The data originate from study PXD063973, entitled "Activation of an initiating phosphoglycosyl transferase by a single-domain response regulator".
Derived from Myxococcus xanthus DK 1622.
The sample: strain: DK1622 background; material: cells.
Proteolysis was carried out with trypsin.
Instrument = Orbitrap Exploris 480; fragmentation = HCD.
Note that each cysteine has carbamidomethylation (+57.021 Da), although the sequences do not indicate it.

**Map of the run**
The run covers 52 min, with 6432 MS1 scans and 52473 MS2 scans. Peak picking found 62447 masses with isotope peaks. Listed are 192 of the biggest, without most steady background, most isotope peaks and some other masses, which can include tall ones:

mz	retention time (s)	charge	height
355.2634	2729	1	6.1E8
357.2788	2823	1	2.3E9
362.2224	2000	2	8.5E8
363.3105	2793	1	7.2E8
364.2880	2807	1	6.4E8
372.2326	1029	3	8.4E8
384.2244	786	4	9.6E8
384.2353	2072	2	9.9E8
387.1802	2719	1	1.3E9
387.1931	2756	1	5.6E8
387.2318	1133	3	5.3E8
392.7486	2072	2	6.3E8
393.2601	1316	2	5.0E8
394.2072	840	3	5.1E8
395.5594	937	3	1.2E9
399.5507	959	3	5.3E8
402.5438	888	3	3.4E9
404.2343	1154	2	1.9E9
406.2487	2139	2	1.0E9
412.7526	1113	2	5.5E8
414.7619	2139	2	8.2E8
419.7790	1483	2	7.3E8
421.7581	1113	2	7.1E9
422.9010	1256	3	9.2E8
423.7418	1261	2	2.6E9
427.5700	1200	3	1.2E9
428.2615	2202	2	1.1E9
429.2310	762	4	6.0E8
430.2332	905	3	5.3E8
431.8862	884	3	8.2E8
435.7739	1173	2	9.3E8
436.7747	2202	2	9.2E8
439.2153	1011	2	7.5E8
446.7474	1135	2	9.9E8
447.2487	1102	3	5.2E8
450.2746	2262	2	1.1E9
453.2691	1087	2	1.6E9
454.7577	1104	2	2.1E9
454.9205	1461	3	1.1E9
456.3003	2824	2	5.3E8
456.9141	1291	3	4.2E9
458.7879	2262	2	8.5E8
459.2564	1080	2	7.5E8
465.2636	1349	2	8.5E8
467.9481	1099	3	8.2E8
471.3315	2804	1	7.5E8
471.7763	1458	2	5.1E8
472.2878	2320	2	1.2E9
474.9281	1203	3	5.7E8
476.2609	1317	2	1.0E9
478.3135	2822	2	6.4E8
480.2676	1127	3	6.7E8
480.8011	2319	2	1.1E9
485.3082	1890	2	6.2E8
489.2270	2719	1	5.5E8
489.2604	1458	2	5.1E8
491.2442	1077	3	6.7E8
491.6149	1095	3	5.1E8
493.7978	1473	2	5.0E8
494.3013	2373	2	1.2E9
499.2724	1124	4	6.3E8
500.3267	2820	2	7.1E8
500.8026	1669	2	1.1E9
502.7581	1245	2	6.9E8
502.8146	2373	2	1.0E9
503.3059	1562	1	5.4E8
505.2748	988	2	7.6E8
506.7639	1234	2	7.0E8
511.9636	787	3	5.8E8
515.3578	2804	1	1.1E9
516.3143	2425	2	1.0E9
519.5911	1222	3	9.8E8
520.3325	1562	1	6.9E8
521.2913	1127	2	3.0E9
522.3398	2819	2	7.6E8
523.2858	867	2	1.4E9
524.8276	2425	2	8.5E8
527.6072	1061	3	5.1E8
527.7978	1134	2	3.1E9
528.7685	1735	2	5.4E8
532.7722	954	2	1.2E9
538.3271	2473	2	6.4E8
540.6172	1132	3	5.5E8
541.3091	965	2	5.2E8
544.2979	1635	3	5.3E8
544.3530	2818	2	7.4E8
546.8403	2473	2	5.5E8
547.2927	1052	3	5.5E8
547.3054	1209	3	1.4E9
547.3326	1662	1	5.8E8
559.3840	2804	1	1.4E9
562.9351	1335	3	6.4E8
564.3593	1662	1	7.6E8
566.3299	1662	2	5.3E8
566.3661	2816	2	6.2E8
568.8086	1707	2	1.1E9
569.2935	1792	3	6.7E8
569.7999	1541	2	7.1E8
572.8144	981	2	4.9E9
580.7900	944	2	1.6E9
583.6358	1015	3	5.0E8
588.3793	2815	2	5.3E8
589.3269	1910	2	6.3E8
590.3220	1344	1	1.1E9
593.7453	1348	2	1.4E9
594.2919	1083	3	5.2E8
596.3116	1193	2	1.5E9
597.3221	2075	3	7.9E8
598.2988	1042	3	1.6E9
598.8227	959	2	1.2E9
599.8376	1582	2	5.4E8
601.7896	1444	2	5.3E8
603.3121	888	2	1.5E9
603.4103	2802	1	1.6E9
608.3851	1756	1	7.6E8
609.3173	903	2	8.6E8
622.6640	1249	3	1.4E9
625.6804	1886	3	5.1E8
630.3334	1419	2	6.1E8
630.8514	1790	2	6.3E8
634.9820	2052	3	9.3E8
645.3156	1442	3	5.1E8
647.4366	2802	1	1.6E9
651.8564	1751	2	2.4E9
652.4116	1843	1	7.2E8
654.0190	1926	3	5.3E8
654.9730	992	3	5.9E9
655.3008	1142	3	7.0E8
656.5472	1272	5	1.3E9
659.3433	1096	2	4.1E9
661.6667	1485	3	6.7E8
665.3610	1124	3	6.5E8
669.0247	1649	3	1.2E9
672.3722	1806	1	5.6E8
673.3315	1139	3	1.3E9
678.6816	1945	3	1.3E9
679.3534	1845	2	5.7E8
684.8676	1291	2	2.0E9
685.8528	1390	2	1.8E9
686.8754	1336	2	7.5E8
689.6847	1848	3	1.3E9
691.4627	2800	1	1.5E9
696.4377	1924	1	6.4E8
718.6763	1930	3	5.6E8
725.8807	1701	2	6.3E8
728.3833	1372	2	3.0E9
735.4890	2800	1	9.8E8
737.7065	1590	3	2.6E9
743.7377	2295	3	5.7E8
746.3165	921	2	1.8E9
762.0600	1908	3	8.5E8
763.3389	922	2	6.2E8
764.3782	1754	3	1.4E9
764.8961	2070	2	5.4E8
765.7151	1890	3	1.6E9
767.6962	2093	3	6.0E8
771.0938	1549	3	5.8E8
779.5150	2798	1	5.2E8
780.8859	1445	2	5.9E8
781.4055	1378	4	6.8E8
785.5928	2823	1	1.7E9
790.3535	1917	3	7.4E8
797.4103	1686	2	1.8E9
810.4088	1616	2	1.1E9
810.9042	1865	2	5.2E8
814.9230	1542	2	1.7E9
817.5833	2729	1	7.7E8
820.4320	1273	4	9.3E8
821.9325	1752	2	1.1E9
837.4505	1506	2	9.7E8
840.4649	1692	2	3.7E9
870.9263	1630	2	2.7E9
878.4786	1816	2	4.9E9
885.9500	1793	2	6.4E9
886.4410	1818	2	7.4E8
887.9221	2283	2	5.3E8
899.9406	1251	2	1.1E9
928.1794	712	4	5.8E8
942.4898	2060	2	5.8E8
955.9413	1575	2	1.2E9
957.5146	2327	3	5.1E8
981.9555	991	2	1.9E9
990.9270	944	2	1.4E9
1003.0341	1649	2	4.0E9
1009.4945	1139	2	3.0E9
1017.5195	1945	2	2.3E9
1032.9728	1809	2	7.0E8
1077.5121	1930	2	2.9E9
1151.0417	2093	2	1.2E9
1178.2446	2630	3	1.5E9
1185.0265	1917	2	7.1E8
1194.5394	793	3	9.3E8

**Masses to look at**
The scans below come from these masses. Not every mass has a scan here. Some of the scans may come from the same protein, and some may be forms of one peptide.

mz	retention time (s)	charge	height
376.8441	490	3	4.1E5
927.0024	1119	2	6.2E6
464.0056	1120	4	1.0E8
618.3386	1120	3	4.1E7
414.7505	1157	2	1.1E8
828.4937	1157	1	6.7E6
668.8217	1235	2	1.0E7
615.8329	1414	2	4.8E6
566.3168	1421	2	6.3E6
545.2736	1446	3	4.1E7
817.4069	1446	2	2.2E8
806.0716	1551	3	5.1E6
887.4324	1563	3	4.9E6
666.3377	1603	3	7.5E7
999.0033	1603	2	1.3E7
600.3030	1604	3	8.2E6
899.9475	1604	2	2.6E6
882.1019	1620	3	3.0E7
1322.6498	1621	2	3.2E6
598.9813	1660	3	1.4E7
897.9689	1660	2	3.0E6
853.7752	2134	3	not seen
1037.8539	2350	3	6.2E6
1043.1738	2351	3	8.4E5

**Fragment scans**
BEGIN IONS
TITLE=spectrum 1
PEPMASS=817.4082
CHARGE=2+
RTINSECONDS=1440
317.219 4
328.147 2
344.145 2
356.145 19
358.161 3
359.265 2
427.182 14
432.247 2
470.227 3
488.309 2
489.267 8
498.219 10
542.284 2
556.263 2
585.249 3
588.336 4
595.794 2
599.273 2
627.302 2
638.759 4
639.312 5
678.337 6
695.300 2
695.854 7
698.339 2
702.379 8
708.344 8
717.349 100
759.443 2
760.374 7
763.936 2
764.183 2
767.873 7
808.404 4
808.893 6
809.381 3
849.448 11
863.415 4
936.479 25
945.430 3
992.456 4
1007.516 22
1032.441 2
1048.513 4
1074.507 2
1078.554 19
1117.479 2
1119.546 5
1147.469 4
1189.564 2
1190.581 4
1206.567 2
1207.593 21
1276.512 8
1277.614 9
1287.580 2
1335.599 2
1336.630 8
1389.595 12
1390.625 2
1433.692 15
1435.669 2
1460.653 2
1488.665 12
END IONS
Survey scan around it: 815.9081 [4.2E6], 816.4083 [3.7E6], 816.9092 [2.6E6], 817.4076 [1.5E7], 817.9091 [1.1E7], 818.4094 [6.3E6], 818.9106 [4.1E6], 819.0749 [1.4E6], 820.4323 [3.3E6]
Putative IDs:
1) VTPEEAASFNVGDAVK [firm, 99%]
From: Large ribosomal subunit protein uL3 (rplC, Q1D706)
Ion assignments:
* 317.22 = y3+
* 356.15 = internal-PEE
* 427.18 = internal-PEEA
* 432.25 = y4+
* 489.27 = y5+
* 498.22 = internal-PEEAA
* 556.26 = b5+
* 585.25 = internal-PEEAAS
* 588.34 = y6+
* 595.79 = y12-NH3++
* 627.30 = b6+
* 698.34 = b7+
* 702.38 = y7+
* 708.34 = y14-H2O++
* 717.35 = y14++
* 767.87 = y15++
* 808.40 = parent-H2O++
* 808.89 = parent-NH3++
* 849.45 = y8+
* 936.48 = y9+
* 1007.52 = y10+
* 1078.55 = y11+
* 1207.59 = y12+
* 1336.63 = y13+
* 1433.69 = y14+

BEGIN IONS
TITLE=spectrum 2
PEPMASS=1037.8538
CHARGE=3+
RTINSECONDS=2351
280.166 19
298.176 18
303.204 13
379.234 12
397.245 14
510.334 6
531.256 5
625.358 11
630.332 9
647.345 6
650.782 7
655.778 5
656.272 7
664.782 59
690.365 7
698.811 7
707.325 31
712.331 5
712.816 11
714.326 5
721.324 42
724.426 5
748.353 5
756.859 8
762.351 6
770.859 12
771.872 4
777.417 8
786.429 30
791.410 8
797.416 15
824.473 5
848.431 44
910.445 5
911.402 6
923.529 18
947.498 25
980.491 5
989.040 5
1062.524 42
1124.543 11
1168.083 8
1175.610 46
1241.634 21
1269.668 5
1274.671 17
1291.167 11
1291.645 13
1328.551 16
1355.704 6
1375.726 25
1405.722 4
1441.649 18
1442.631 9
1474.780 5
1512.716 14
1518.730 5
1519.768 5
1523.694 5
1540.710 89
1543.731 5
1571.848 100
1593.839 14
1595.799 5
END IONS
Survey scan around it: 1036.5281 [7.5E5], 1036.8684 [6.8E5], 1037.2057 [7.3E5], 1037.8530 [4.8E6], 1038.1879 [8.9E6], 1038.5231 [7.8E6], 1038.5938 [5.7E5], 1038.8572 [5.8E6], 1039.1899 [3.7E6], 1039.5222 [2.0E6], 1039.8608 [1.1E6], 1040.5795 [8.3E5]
Putative IDs:
1) IGMTQVFNDEGNLVPVTVIDVGTCQVVGK with a sodium ion in place of a proton (+21.982 Da); the site is not settled [good, 90%]
From: Large ribosomal subunit protein uL3 (rplC, Q1D706)
Ion assignments:
* 280.17 = internal-PVT-H2O
* 298.18 = internal-PVT
* 303.20 = y3+
* 397.25 = internal-VPVT
* 531.26 = b5+
* 625.36 = internal-PVTVID
* 630.33 = b6+
* 690.37 = y6+
* 777.42 = y15-H2O++
* 786.43 = y15++
* 791.41 = y7+
* 848.43 = y8+
* 947.50 = y9+
* 1062.52 = y10+
* 1168.08 = y22++
* 1175.61 = y11+
* 1241.63 = y23++
* 1274.67 = y12+
* 1291.17 = y24++
* 1328.55 = b12+
* 1375.73 = y13+
* 1405.72 = y26++
* 1441.65 = b13+
* 1474.78 = y14+
* 1512.72 = a14+
* 1523.69 = b14-NH3+
* 1540.71 = b14+
* 1571.85 = y15+

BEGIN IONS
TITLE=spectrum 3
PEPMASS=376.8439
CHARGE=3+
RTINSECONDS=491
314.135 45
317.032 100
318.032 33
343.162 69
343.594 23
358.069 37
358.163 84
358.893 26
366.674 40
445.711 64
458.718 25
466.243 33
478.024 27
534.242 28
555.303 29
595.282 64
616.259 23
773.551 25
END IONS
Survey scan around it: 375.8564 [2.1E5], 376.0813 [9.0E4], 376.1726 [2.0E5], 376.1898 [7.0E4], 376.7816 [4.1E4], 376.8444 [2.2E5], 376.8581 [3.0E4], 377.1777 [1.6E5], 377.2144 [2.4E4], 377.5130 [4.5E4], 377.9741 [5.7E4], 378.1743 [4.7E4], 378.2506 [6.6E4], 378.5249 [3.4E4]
Putative IDs:
1) THGTHEYQR [firm, 99%]
From: Large ribosomal subunit protein uL3 (rplC, Q1D706)
Ion assignments:
* 343.16 = y8+++
* 358.16 = y5-NH3++
* 366.67 = y5++
* 445.71 = y7++
* 466.24 = y3+
* 534.24 = b5+
* 595.28 = y4+

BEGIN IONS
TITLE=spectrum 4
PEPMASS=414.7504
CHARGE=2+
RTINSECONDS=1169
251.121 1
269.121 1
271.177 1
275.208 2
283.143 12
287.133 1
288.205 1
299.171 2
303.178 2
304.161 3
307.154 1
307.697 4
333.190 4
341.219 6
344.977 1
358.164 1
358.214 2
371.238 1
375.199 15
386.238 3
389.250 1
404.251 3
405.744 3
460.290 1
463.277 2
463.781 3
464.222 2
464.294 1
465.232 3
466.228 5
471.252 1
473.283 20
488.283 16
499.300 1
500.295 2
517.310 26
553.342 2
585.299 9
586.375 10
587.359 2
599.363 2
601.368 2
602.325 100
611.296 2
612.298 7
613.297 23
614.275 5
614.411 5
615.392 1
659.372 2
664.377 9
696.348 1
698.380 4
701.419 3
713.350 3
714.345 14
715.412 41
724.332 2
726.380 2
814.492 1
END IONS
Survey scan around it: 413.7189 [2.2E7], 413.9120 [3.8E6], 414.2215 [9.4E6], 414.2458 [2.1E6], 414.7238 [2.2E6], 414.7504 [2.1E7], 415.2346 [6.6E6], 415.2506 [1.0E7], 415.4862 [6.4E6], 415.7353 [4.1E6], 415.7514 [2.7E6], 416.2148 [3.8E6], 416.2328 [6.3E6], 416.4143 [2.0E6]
Putative IDs:
1) ILNLAER [firm, 98%]
From: Large ribosomal subunit protein uL3 (rplC, Q1D706)
Ion assignments:
* 287.13 = y2-NH3+
* 299.17 = internal-NLA
* 304.16 = y2+
* 341.22 = b3+
* 358.21 = y6++
* 375.20 = y3+
* 405.74 = parent-H2O++
* 471.25 = y4-NH3+
* 488.28 = y4+
* 585.30 = y5-NH3+
* 602.33 = y5+
* 698.38 = y6-NH3+
* 715.41 = y6+

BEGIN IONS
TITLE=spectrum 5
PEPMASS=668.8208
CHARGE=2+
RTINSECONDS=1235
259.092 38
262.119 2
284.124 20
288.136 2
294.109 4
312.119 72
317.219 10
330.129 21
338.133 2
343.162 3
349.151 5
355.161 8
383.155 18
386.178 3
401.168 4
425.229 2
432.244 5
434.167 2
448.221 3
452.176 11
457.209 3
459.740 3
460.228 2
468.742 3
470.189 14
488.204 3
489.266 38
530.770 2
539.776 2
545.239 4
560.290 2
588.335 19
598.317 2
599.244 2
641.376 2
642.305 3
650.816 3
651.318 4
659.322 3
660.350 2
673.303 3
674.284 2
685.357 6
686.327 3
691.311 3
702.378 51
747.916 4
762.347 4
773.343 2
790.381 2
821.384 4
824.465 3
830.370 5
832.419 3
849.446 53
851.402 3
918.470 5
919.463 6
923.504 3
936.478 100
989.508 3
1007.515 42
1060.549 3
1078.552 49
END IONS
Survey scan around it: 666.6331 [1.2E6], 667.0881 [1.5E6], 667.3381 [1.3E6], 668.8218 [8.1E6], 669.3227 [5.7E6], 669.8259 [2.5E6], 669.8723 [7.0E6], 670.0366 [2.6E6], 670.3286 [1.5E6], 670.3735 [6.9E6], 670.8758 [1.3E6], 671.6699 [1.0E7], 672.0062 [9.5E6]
Relative to scan 1, the neutral mass is about 297.17 Da lighter. The peaks in common include that scan's y4+, y5+, y6+, y7+, y8+, y9+, y10+ and y11+. Moved by the same mass: scan 1's b5+ to 259.09 (b2+ here), b6+ to 330.13 (b3+ here), b7+ to 401.17 (b4+ here).
Putative IDs:
1) EEAASFNVGDAVK [firm, 99%]
From: Large ribosomal subunit protein uL3 (rplC, Q1D706)
Ion assignments:
* 259.09 = b2+
* 262.12 = internal-FN
* 312.12 = b3-H2O+
* 317.22 = y3+
* 330.13 = b3+
* 343.16 = internal-VGDA
* 349.15 = internal-SFN
* 383.16 = b4-H2O+
* 401.17 = b4+
* 425.23 = y8++
* 432.24 = y4+
* 448.22 = internal-SFNV
* 459.74 = y9-H2O++
* 460.23 = y9-NH3++
* 468.74 = y9++
* 470.19 = b5-H2O+
* 489.27 = y5+
* 530.77 = y11-H2O++
* 539.78 = y11++
* 588.34 = y6+
* 685.36 = y7-NH3+
* 702.38 = y7+
* 830.37 = b8-H2O+
* 832.42 = y8-NH3+
* 849.45 = y8+
* 918.47 = y9-H2O+
* 936.48 = y9+
* 989.51 = y10-H2O+
* 1007.52 = y10+
* 1060.55 = y11-H2O+
* 1078.55 = y11+

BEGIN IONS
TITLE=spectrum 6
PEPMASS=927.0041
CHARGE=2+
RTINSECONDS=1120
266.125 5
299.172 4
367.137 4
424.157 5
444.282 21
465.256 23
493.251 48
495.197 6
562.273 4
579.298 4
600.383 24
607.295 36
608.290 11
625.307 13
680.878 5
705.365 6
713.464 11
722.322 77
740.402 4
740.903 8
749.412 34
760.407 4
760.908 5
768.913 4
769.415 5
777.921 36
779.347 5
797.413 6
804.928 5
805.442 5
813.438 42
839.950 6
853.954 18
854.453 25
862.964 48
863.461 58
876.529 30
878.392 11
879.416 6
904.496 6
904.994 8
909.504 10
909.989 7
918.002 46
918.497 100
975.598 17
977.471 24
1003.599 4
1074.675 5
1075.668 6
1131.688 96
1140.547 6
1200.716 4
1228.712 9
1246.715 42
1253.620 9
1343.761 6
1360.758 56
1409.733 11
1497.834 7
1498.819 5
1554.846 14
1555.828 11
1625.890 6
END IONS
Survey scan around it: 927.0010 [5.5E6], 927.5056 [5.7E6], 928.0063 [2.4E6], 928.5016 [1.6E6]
Putative IDs:
1) GAVAGHNDGVVYIRPSIK [firm, 99%]
From: Large ribosomal subunit protein uL3 (rplC, Q1D706) (or a close relative)
Ion assignments:
* 266.13 = internal-AGH
* 299.17 = b4+
* 367.14 = internal-HND
* 424.16 = internal-GHND
* 444.28 = y4+
* 465.26 = a6+
* 493.25 = b6+
* 562.27 = b12-NH3++
* 579.30 = a7+
* 600.38 = y5+
* 607.30 = b7+
* 680.88 = y12++
* 705.37 = b14++
* 713.46 = y6+
* 722.32 = b8+
* 740.40 = y13-H2O++
* 740.90 = y13-NH3++
* 749.41 = y13++
* 768.91 = y14-H2O++
* 769.42 = y14-NH3++
* 777.92 = y14++
* 779.35 = b9+
* 797.41 = b16++
* 804.93 = y15-NH3++
* 813.44 = y15++
* 853.95 = b17++
* 854.45 = y16-NH3++
* 862.96 = y16++
* 863.46 = y16++ iso1
* 876.53 = y7+
* 918.00 = parent-H2O++
* 918.50 = parent-NH3++
* 975.60 = y8+
* 977.47 = b11+
* 1074.68 = y9+
* 1131.69 = y10+
* 1140.55 = b12+
* 1228.71 = y11-H2O+
* 1246.72 = y11+
* 1253.62 = b13+
* 1360.76 = y12+
* 1409.73 = b14+
* 1497.83 = y13+
* 1554.85 = y14+
* 1625.89 = y15+

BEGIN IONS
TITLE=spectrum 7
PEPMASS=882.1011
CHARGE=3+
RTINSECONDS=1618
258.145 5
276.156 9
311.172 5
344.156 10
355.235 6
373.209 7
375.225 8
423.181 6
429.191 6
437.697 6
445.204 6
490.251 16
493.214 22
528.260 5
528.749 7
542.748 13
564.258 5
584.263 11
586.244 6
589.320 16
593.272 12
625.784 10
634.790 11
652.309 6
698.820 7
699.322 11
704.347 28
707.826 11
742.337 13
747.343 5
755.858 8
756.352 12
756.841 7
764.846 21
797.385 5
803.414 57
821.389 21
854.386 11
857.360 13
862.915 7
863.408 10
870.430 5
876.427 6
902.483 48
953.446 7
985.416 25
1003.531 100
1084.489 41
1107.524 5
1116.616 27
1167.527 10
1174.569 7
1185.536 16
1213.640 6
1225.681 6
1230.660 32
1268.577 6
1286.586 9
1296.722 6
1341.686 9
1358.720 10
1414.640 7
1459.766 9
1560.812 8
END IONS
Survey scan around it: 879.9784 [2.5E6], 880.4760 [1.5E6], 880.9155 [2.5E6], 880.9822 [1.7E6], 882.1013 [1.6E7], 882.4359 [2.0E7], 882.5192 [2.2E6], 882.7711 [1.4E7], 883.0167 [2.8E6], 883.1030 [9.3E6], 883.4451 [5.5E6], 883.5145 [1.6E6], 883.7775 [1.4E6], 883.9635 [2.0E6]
Putative IDs:
1) MPGHYGVDQVTTQNLTVVDVDVEK [firm, 99%]
From: Large ribosomal subunit protein uL3 (rplC, Q1D706)
Ion assignments:
* 258.15 = y2-H2O+
* 276.16 = y2+
* 344.16 = internal-TQN
* 375.23 = y3+
* 423.18 = b4+
* 445.20 = internal-TTQN
* 490.25 = y4+
* 493.21 = b9++
* 542.75 = b10++
* 584.26 = b11-H2O++
* 586.24 = b5+
* 589.32 = y5+
* 593.27 = b11++
* 634.79 = b12-H2O++
* 698.82 = b13-H2O++
* 699.32 = b13-H2O++ iso1
* 704.35 = y6+
* 707.83 = b13++
* 742.34 = b7+
* 764.85 = b14++
* 803.41 = y7+
* 821.39 = b15++
* 857.36 = b8+
* 862.92 = b16-H2O++
* 876.43 = parent-NH3+++
* 902.48 = y8+
* 985.42 = b9+
* 1003.53 = y9+
* 1084.49 = b10+
* 1116.62 = y10+
* 1167.53 = b11-H2O+
* 1185.54 = b11+
* 1213.64 = y11-NH3+
* 1230.66 = y11+
* 1268.58 = b12-H2O+
* 1286.59 = b12+
* 1341.69 = y12-NH3+
* 1358.72 = y12+
* 1414.64 = b13+
* 1459.77 = y13+
* 1560.81 = y14+
Probable co-eluting peptide: LQLLASAAGDIKPIPEK (2+, m/z 882.52): b3+ 355.24, y3+ 373.21, y12+ 1225.68, y13+ 1296.72

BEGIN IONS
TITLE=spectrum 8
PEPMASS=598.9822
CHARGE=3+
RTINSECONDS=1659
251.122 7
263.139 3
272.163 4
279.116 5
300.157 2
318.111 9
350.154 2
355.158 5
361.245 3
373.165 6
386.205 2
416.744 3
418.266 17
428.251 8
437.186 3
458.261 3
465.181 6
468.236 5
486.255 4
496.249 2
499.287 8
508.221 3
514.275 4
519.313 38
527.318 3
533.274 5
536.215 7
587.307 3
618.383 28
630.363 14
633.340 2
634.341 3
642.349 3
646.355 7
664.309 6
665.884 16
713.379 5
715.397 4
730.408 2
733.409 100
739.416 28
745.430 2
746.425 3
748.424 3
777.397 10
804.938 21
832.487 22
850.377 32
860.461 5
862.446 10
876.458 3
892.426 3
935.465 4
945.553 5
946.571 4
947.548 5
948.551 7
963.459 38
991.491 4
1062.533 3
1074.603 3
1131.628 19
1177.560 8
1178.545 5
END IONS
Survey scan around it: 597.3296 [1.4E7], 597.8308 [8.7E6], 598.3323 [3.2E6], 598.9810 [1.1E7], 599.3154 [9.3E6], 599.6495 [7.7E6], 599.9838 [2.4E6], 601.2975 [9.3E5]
Putative IDs:
1) ADMFAKGELVDVTGITK [firm, 99%]
From: Large ribosomal subunit protein uL3 (rplC, Q1D706)
Ion assignments:
* 251.12 = internal-MF-CO
* 272.16 = internal-TGI
* 279.12 = internal-MF
* 300.16 = internal-GEL
* 318.11 = b3+
* 350.15 = internal-MFA
* 361.25 = y3+
* 386.21 = internal-AKGE
* 416.74 = y8++
* 418.27 = y4+
* 428.25 = internal-KGEL
* 437.19 = a4+
* 465.18 = b4+
* 508.22 = a5+
* 519.31 = y5+
* 536.22 = b5+
* 618.38 = y6+
* 630.36 = y12++
* 664.31 = b6+
* 665.88 = y13++
* 715.40 = y7-H2O+
* 730.41 = y14-H2O++
* 733.41 = y7+
* 739.42 = y14++
* 804.94 = y15++
* 850.38 = b8+
* 862.45 = y16++
* 935.47 = a9+
* 945.55 = y9+
* 963.46 = b9+
* 1062.53 = b10+
* 1074.60 = y10+
* 1131.63 = y11+
* 1177.56 = b11+

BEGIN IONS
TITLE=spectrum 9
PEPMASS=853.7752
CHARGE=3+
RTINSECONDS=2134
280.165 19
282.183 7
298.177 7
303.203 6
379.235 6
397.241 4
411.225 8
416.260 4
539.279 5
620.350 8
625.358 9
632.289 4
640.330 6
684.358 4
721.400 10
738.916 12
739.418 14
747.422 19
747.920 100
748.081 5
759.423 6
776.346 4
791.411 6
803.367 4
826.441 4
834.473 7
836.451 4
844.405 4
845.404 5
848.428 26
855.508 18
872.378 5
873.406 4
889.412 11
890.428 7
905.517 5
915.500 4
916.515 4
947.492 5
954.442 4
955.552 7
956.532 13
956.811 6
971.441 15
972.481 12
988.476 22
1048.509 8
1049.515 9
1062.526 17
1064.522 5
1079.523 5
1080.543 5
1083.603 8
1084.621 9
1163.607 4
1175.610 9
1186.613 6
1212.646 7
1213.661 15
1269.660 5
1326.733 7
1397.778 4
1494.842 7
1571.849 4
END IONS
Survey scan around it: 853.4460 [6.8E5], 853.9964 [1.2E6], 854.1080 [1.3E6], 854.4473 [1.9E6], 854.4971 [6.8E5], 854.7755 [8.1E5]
Against scan 2, the neutral mass is about 552.24 Da lighter. Recurring here: scan 2's y3+, y7+, y8+, y9+, y10+, y11+ and y15+. Moved by the same mass: that scan's b13+ to 889.41 (b8+ here), b14+ to 988.48 (b9+ here).
Putative IDs:
1) VFNDEGNLVPVTVIDVGTCQVVGK [good, 90%]
From: Large ribosomal subunit protein uL3 (rplC, Q1D706)
Ion assignments:
* 280.17 = internal-PVT-H2O
* 298.18 = internal-PVT
* 303.20 = y3+
* 625.36 = internal-PVTVID
* 791.41 = y7+
* 848.43 = y8+
* 872.38 = b8-NH3+
* 889.41 = b8+
* 947.49 = y9+
* 971.44 = b9-NH3+
* 988.48 = b9+
* 1062.53 = y10+
* 1175.61 = y11+
* 1571.85 = y15+

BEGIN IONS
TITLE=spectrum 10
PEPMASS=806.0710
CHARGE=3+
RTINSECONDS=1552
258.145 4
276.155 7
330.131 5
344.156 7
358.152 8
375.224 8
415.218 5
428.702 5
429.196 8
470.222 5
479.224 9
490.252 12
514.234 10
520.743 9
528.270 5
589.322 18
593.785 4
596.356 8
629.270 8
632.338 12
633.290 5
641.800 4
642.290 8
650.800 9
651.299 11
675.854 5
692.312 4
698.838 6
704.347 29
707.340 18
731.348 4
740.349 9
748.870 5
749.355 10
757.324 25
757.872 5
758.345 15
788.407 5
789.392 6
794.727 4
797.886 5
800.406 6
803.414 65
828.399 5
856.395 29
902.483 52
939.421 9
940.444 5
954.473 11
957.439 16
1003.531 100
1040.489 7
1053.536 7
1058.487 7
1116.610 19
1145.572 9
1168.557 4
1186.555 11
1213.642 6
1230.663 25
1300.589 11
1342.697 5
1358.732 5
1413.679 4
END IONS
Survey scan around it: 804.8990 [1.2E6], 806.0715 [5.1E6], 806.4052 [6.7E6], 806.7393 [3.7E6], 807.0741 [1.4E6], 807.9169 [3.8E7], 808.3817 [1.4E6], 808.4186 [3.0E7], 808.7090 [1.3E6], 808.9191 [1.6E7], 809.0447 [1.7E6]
Compared with scan 7, this peptide measures about 228.09 Da lighter. Recurring here: scan 7's y5+, y6+, y7+, y8+, y9+, y10+, y11+ and y12+. Moved by the same mass: scan 7's b5+ to 358.15 (b3+ here), b7+ to 514.23 (b5+ here), b8+ to 629.27 (b6+ here), b9+ to 757.32 (b7+ here), b10+ to 856.40 (b8+ here).
Putative IDs:
1) GHYGVDQVTTQNLTVVDVDVEK [firm, 99%]
From: Large ribosomal subunit protein uL3 (rplC, Q1D706)
Ion assignments:
* 258.15 = y2-H2O+
* 276.16 = y2+
* 330.13 = internal-DVD
* 344.16 = internal-TQN
* 358.15 = b3+
* 375.22 = y3+
* 415.22 = internal-TVVD
* 428.70 = b8++
* 429.20 = internal-VDVD
* 470.22 = b9-H2O++
* 479.22 = b9++
* 490.25 = y4+
* 514.23 = b5+
* 520.74 = b10-H2O++
* 589.32 = y5+
* 593.79 = b11++
* 629.27 = b6+
* 641.80 = b12-H2O++
* 642.29 = b12-NH3++
* 650.80 = b12++
* 651.30 = b12++ iso1
* 698.84 = b13-NH3++
* 704.35 = y6+
* 707.34 = b13++
* 748.87 = b14-H2O++
* 749.36 = b14-NH3++
* 757.32 = b7+
* 757.87 = b14++
* 800.41 = parent-NH3+++
* 803.41 = y7+
* 828.40 = a8+
* 856.40 = b8+
* 902.48 = y8+
* 939.42 = b9-H2O+
* 957.44 = b9+
* 1003.53 = y9+
* 1040.49 = b10-H2O+
* 1058.49 = b10+
* 1116.61 = y10+
* 1168.56 = b11-H2O+
* 1186.56 = b11+
* 1213.64 = y11-NH3+
* 1230.66 = y11+
* 1300.59 = b12+
* 1358.73 = y12+
* 1413.68 = b13+

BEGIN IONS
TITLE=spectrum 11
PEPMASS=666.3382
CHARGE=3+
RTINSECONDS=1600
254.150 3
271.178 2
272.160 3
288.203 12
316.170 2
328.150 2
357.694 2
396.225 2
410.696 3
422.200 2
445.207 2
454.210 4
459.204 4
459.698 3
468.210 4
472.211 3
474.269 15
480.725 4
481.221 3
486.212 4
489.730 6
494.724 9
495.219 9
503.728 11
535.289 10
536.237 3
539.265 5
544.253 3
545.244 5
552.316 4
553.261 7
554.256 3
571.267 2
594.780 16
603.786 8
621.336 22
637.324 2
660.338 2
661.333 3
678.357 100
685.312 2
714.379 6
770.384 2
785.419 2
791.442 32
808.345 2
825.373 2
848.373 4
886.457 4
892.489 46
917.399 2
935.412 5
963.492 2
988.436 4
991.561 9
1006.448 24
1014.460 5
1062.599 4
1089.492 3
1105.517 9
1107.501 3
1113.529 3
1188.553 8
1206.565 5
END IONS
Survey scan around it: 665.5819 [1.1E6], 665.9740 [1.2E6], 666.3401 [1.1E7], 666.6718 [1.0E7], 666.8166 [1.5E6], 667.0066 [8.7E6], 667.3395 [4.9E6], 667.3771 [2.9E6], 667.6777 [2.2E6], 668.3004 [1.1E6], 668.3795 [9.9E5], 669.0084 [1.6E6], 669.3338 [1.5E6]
Putative IDs:
1) TPEKDNYSAVTIGFGEIR [firm, 99%]
From: Large ribosomal subunit protein uL3 (rplC, Q1D706)
Ion assignments:
* 254.15 = internal-AVT-H2O
* 271.18 = y2-NH3+
* 272.16 = internal-AVT
* 288.20 = y2+
* 328.15 = b3+
* 396.23 = y7++
* 459.20 = b8-H2O++
* 459.70 = b8-NH3++
* 468.21 = b8++
* 474.27 = y4+
* 494.72 = b9-H2O++
* 495.22 = b9-NH3++
* 503.73 = b9++
* 544.25 = b10-H2O++
* 553.26 = b10++
* 571.27 = b5+
* 594.78 = b11-H2O++
* 603.79 = b11++
* 621.34 = y5+
* 661.33 = y6-NH3+
* 678.36 = y6+
* 685.31 = b6+
* 791.44 = y7+
* 848.37 = b7+
* 892.49 = y8+
* 917.40 = b8-H2O+
* 935.41 = b8+
* 988.44 = b9-H2O+
* 991.56 = y9+
* 1006.45 = b9+
* 1062.60 = y10+
* 1105.52 = b10+
* 1188.55 = b11-H2O+
* 1206.57 = b11+

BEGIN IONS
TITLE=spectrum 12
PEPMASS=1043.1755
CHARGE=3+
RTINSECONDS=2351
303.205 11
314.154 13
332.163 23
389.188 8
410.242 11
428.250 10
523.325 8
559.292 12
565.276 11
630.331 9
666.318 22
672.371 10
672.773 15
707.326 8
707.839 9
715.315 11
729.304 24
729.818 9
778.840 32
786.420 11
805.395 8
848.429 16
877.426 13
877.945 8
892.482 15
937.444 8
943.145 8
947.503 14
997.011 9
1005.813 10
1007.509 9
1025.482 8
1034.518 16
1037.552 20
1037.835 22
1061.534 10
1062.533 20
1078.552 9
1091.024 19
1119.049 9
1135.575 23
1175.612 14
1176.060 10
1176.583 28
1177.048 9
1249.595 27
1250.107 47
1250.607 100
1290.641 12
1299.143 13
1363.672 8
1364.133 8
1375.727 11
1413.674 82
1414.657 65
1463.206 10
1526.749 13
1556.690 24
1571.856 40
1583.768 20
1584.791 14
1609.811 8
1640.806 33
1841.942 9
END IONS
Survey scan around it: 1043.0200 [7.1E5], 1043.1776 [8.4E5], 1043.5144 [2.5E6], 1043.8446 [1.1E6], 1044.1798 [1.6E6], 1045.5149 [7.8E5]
Putative IDs:
1) IGMTQVFNDEGNLVPVTVIDVGTCQVVGK with a calcium ion in place of two protons (+37.947 Da); the site is not settled [tentative, 40%]
From: Large ribosomal subunit protein uL3 (rplC, Q1D706), if the peptide is right
Ion assignments:
* 303.21 = y3+
* 630.33 = b6+
* 786.42 = y15++
* 848.43 = y8+
* 947.50 = y9+
* 1061.53 = y20++
* 1062.53 = y10+
* 1119.05 = y21++
* 1175.61 = y11+
* 1176.06 = y22++
* 1249.60 = y23++
* 1250.11 = y23++ iso1
* 1250.61 = y23++ iso2
* 1290.64 = y24-NH3++
* 1299.14 = y24++
* 1375.73 = y13+
* 1413.67 = y26++
* 1556.69 = b14+
* 1571.86 = y15+

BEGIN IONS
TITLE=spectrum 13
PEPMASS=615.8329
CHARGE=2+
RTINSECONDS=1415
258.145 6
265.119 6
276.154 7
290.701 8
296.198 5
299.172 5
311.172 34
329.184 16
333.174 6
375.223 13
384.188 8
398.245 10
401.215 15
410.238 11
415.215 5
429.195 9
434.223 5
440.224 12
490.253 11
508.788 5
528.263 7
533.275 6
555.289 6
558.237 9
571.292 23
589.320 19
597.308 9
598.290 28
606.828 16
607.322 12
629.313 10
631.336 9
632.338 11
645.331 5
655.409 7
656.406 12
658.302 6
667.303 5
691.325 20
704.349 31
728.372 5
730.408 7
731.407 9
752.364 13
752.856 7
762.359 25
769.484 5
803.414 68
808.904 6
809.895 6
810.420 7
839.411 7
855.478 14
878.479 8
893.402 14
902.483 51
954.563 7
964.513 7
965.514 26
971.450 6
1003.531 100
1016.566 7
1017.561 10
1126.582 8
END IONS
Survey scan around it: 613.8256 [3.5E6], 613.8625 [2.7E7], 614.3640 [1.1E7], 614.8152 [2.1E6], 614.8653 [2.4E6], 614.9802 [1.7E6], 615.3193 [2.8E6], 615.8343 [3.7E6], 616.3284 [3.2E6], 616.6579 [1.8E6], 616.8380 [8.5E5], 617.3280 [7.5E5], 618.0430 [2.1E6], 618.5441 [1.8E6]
Compared with scan 10, this peptide measures about 1185.54 Da lighter. Shared peaks include scan 10's y2+, y3+, y4+, y5+, y6+, y7+, y8+ and y9+.
Putative IDs:
1) NLTVVDVDVEK [firm, 99%]
From: Large ribosomal subunit protein uL3 (rplC, Q1D706)
Ion assignments:
* 258.15 = y2-H2O+
* 276.15 = y2+
* 311.17 = b3-H2O+
* 329.18 = b3+
* 375.22 = y3+
* 410.24 = b4-H2O+
* 429.20 = internal-VDVD
* 490.25 = y4+
* 589.32 = y5+
* 606.83 = parent-H2O++
* 607.32 = parent-NH3++
* 704.35 = y6+
* 803.41 = y7+
* 839.41 = b8-NH3+
* 902.48 = y8+
* 1003.53 = y9+

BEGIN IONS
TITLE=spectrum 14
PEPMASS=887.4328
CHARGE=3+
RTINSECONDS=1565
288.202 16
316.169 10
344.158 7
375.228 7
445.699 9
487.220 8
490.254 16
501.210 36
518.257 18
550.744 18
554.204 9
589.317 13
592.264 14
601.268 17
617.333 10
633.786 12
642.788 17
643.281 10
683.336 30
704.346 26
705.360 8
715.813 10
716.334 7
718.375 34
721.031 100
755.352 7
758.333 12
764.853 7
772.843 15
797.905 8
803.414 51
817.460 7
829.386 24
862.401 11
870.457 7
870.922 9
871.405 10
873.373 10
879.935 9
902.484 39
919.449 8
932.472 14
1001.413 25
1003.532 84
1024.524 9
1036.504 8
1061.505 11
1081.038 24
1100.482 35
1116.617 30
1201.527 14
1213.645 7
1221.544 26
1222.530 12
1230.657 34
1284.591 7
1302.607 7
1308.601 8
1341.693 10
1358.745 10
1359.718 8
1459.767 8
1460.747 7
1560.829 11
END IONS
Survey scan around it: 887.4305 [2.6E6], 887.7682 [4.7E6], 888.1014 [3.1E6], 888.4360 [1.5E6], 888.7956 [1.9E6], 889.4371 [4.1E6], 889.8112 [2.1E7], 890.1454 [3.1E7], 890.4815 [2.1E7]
Compared with scan 7, the neutral mass is about 16.00 Da heavier. Shared peaks include scan 7's y6+, y7+, y8+, y9+, y10+, y11+, y13+ and y14+. Moved by the same mass, divided by the ion's charge: that scan's b7+ to 758.33, b9+ to 1001.41, b9++ to 501.21, b10+ to 1100.48, b10++ to 550.74.
Putative IDs:
1) M[+15.9949]PGHYGVDQVTTQNLTVVDVDVEK [firm, 98%]
From: Large ribosomal subunit protein uL3 (rplC, Q1D706)
Ion assignments:
* 344.16 = internal-TQN
* 375.23 = y3+
* 490.25 = y4+
* 501.21 = b9++
* 550.74 = b10++
* 589.32 = y5+
* 592.26 = b11-H2O++
* 601.27 = b11++
* 642.79 = b12-H2O++
* 643.28 = b12-NH3++
* 704.35 = y6+
* 758.33 = b7+
* 772.84 = b14++
* 803.41 = y7+
* 829.39 = b15++
* 871.41 = b16-NH3++
* 902.48 = y8+
* 1001.41 = b9+
* 1003.53 = y9+
* 1036.50 = b19++
* 1100.48 = b10+
* 1116.62 = y10+
* 1201.53 = b11+
* 1213.65 = y11-NH3+
* 1230.66 = y11+
* 1341.69 = y12-NH3+
* 1459.77 = y13+
* 1560.83 = y14+

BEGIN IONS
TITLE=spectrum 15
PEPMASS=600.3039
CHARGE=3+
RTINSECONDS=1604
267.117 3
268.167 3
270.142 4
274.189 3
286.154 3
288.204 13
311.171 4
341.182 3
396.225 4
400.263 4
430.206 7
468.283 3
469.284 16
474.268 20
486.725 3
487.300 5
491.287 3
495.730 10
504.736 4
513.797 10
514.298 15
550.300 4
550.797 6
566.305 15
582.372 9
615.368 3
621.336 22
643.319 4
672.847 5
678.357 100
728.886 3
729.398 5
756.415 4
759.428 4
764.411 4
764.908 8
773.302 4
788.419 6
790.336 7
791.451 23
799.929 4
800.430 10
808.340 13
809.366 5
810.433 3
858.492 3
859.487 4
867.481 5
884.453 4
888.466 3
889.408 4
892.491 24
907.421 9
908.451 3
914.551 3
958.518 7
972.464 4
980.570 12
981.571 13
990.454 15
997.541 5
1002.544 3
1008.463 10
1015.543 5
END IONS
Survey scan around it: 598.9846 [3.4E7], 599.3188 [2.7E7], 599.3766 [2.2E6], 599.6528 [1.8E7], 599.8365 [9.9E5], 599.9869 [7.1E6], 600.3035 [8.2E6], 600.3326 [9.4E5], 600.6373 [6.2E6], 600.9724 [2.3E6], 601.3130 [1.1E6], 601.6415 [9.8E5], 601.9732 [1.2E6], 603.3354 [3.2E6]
Compared with scan 11, this peptide measures about 198.10 Da lighter. The two peak together, so the shorter may have broken off the longer in the ion source. Recurring here: that scan's y2+, y4+, y5+, y6+, y7++ and y8+. Moved by the same mass, divided by the ion's charge: scan 11's b10+ to 907.42 (b8+ here), b11+ to 1008.46 (b9+ here), b11++ to 504.74 (b9++ here).
Putative IDs:
1) EKDNYSAVTIGFGEIR [good, 90%]
From: Large ribosomal subunit protein uL3 (rplC, Q1D706)
Ion assignments:
* 288.20 = y2+
* 311.17 = y5++
* 396.23 = y7++
* 474.27 = y4+
* 495.73 = b9-H2O++
* 504.74 = b9++
* 621.34 = y5+
* 678.36 = y6+
* 790.34 = b7-H2O+
* 889.41 = b8-H2O+
* 892.49 = y8+
* 907.42 = b8+
* 990.45 = b9-H2O+
* 1008.46 = b9+

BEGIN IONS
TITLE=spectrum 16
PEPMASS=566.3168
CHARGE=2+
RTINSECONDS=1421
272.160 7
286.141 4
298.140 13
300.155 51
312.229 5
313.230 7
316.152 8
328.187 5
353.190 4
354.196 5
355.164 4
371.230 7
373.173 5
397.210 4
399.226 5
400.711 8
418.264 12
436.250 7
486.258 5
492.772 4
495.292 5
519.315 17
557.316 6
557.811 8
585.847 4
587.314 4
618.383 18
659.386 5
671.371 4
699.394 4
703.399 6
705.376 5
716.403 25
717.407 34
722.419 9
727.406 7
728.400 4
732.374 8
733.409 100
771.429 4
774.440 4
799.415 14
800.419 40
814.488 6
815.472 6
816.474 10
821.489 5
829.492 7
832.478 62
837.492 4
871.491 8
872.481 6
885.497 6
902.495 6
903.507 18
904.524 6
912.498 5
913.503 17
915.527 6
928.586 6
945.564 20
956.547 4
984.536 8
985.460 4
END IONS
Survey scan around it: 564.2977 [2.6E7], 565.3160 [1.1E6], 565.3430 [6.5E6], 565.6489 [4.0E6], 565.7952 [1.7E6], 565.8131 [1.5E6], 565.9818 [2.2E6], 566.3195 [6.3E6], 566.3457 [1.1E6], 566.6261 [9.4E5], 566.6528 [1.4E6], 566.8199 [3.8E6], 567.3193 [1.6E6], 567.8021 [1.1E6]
Relative to scan 8, this peptide measures about 663.31 Da lighter. Recurring here: that scan's y4+, y5+, y6+, y7+ and y9+. Moved by the same mass: that scan's b9+ to 300.16 (b3+ here), b10+ to 399.23 (b4+ here).
Putative IDs:
1) GELVDVTGITK [firm, 99%]
From: Large ribosomal subunit protein uL3 (rplC, Q1D706)
Ion assignments:
* 272.16 = a3+
* 298.14 = internal-DVT-H2O
* 300.16 = b3+
* 316.15 = internal-DVT
* 328.19 = internal-LVD
* 371.23 = a4+
* 373.17 = internal-DVTG
* 399.23 = b4+
* 418.26 = y4+
* 519.32 = y5+
* 557.32 = parent-H2O++
* 618.38 = y6+
* 733.41 = y7+
* 832.48 = y8+
* 945.56 = y9+

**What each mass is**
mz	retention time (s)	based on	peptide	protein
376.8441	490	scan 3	THGTHEYQR	rplC
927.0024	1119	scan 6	GAVAGHNDGVVYIRPSIK	rplC (or a close relative)
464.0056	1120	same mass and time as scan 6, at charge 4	GAVAGHNDGVVYIRPSIK	rplC (or a close relative)
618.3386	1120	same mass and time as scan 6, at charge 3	GAVAGHNDGVVYIRPSIK	rplC (or a close relative)
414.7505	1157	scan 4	ILNLAER	rplC
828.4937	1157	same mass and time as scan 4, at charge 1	ILNLAER	rplC
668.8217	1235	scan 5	EEAASFNVGDAVK	rplC
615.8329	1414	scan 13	NLTVVDVDVEK	rplC
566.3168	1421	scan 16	GELVDVTGITK	rplC
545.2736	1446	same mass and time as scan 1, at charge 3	VTPEEAASFNVGDAVK	rplC
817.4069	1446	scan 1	VTPEEAASFNVGDAVK	rplC
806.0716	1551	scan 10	GHYGVDQVTTQNLTVVDVDVEK	rplC
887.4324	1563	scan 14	M[+15.9949]PGHYGVDQVTTQNLTVVDVDVEK	rplC
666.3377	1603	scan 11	TPEKDNYSAVTIGFGEIR	rplC
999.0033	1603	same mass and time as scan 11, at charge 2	TPEKDNYSAVTIGFGEIR	rplC
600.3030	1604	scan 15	EKDNYSAVTIGFGEIR	rplC
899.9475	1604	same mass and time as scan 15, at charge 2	EKDNYSAVTIGFGEIR	rplC
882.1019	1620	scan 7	MPGHYGVDQVTTQNLTVVDVDVEK	rplC
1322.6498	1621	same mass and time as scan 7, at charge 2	MPGHYGVDQVTTQNLTVVDVDVEK	rplC
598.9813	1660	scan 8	ADMFAKGELVDVTGITK	rplC
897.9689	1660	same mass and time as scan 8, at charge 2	ADMFAKGELVDVTGITK	rplC
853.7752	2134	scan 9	VFNDEGNLVPVTVIDVGTCQVVGK	rplC
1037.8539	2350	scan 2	IGMTQVFNDEGNLVPVTVIDVGTCQVVGK with a sodium ion in place of a proton (+21.982 Da); the site is not settled	rplC
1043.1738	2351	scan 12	IGMTQVFNDEGNLVPVTVIDVGTCQVVGK + a calcium ion in place of two protons (+37.947 Da) (site open) (only a guess)	rplC, if the peptide is right

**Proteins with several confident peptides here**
- Scans 1, 2, 3, 4, 5, 6, 7, 8, 9, 10, 11, 13, 14, 15 and 16: 14 peptides of Large ribosomal subunit protein uL3 (rplC, Q1D706). These scans cover residues 9-37, 39-56, 59-65, 84-116, 136-144, 164-187 and 194-211 of its 224 residues. 1 of the peptides could also come from a close relative. Scan 12 may belong here too.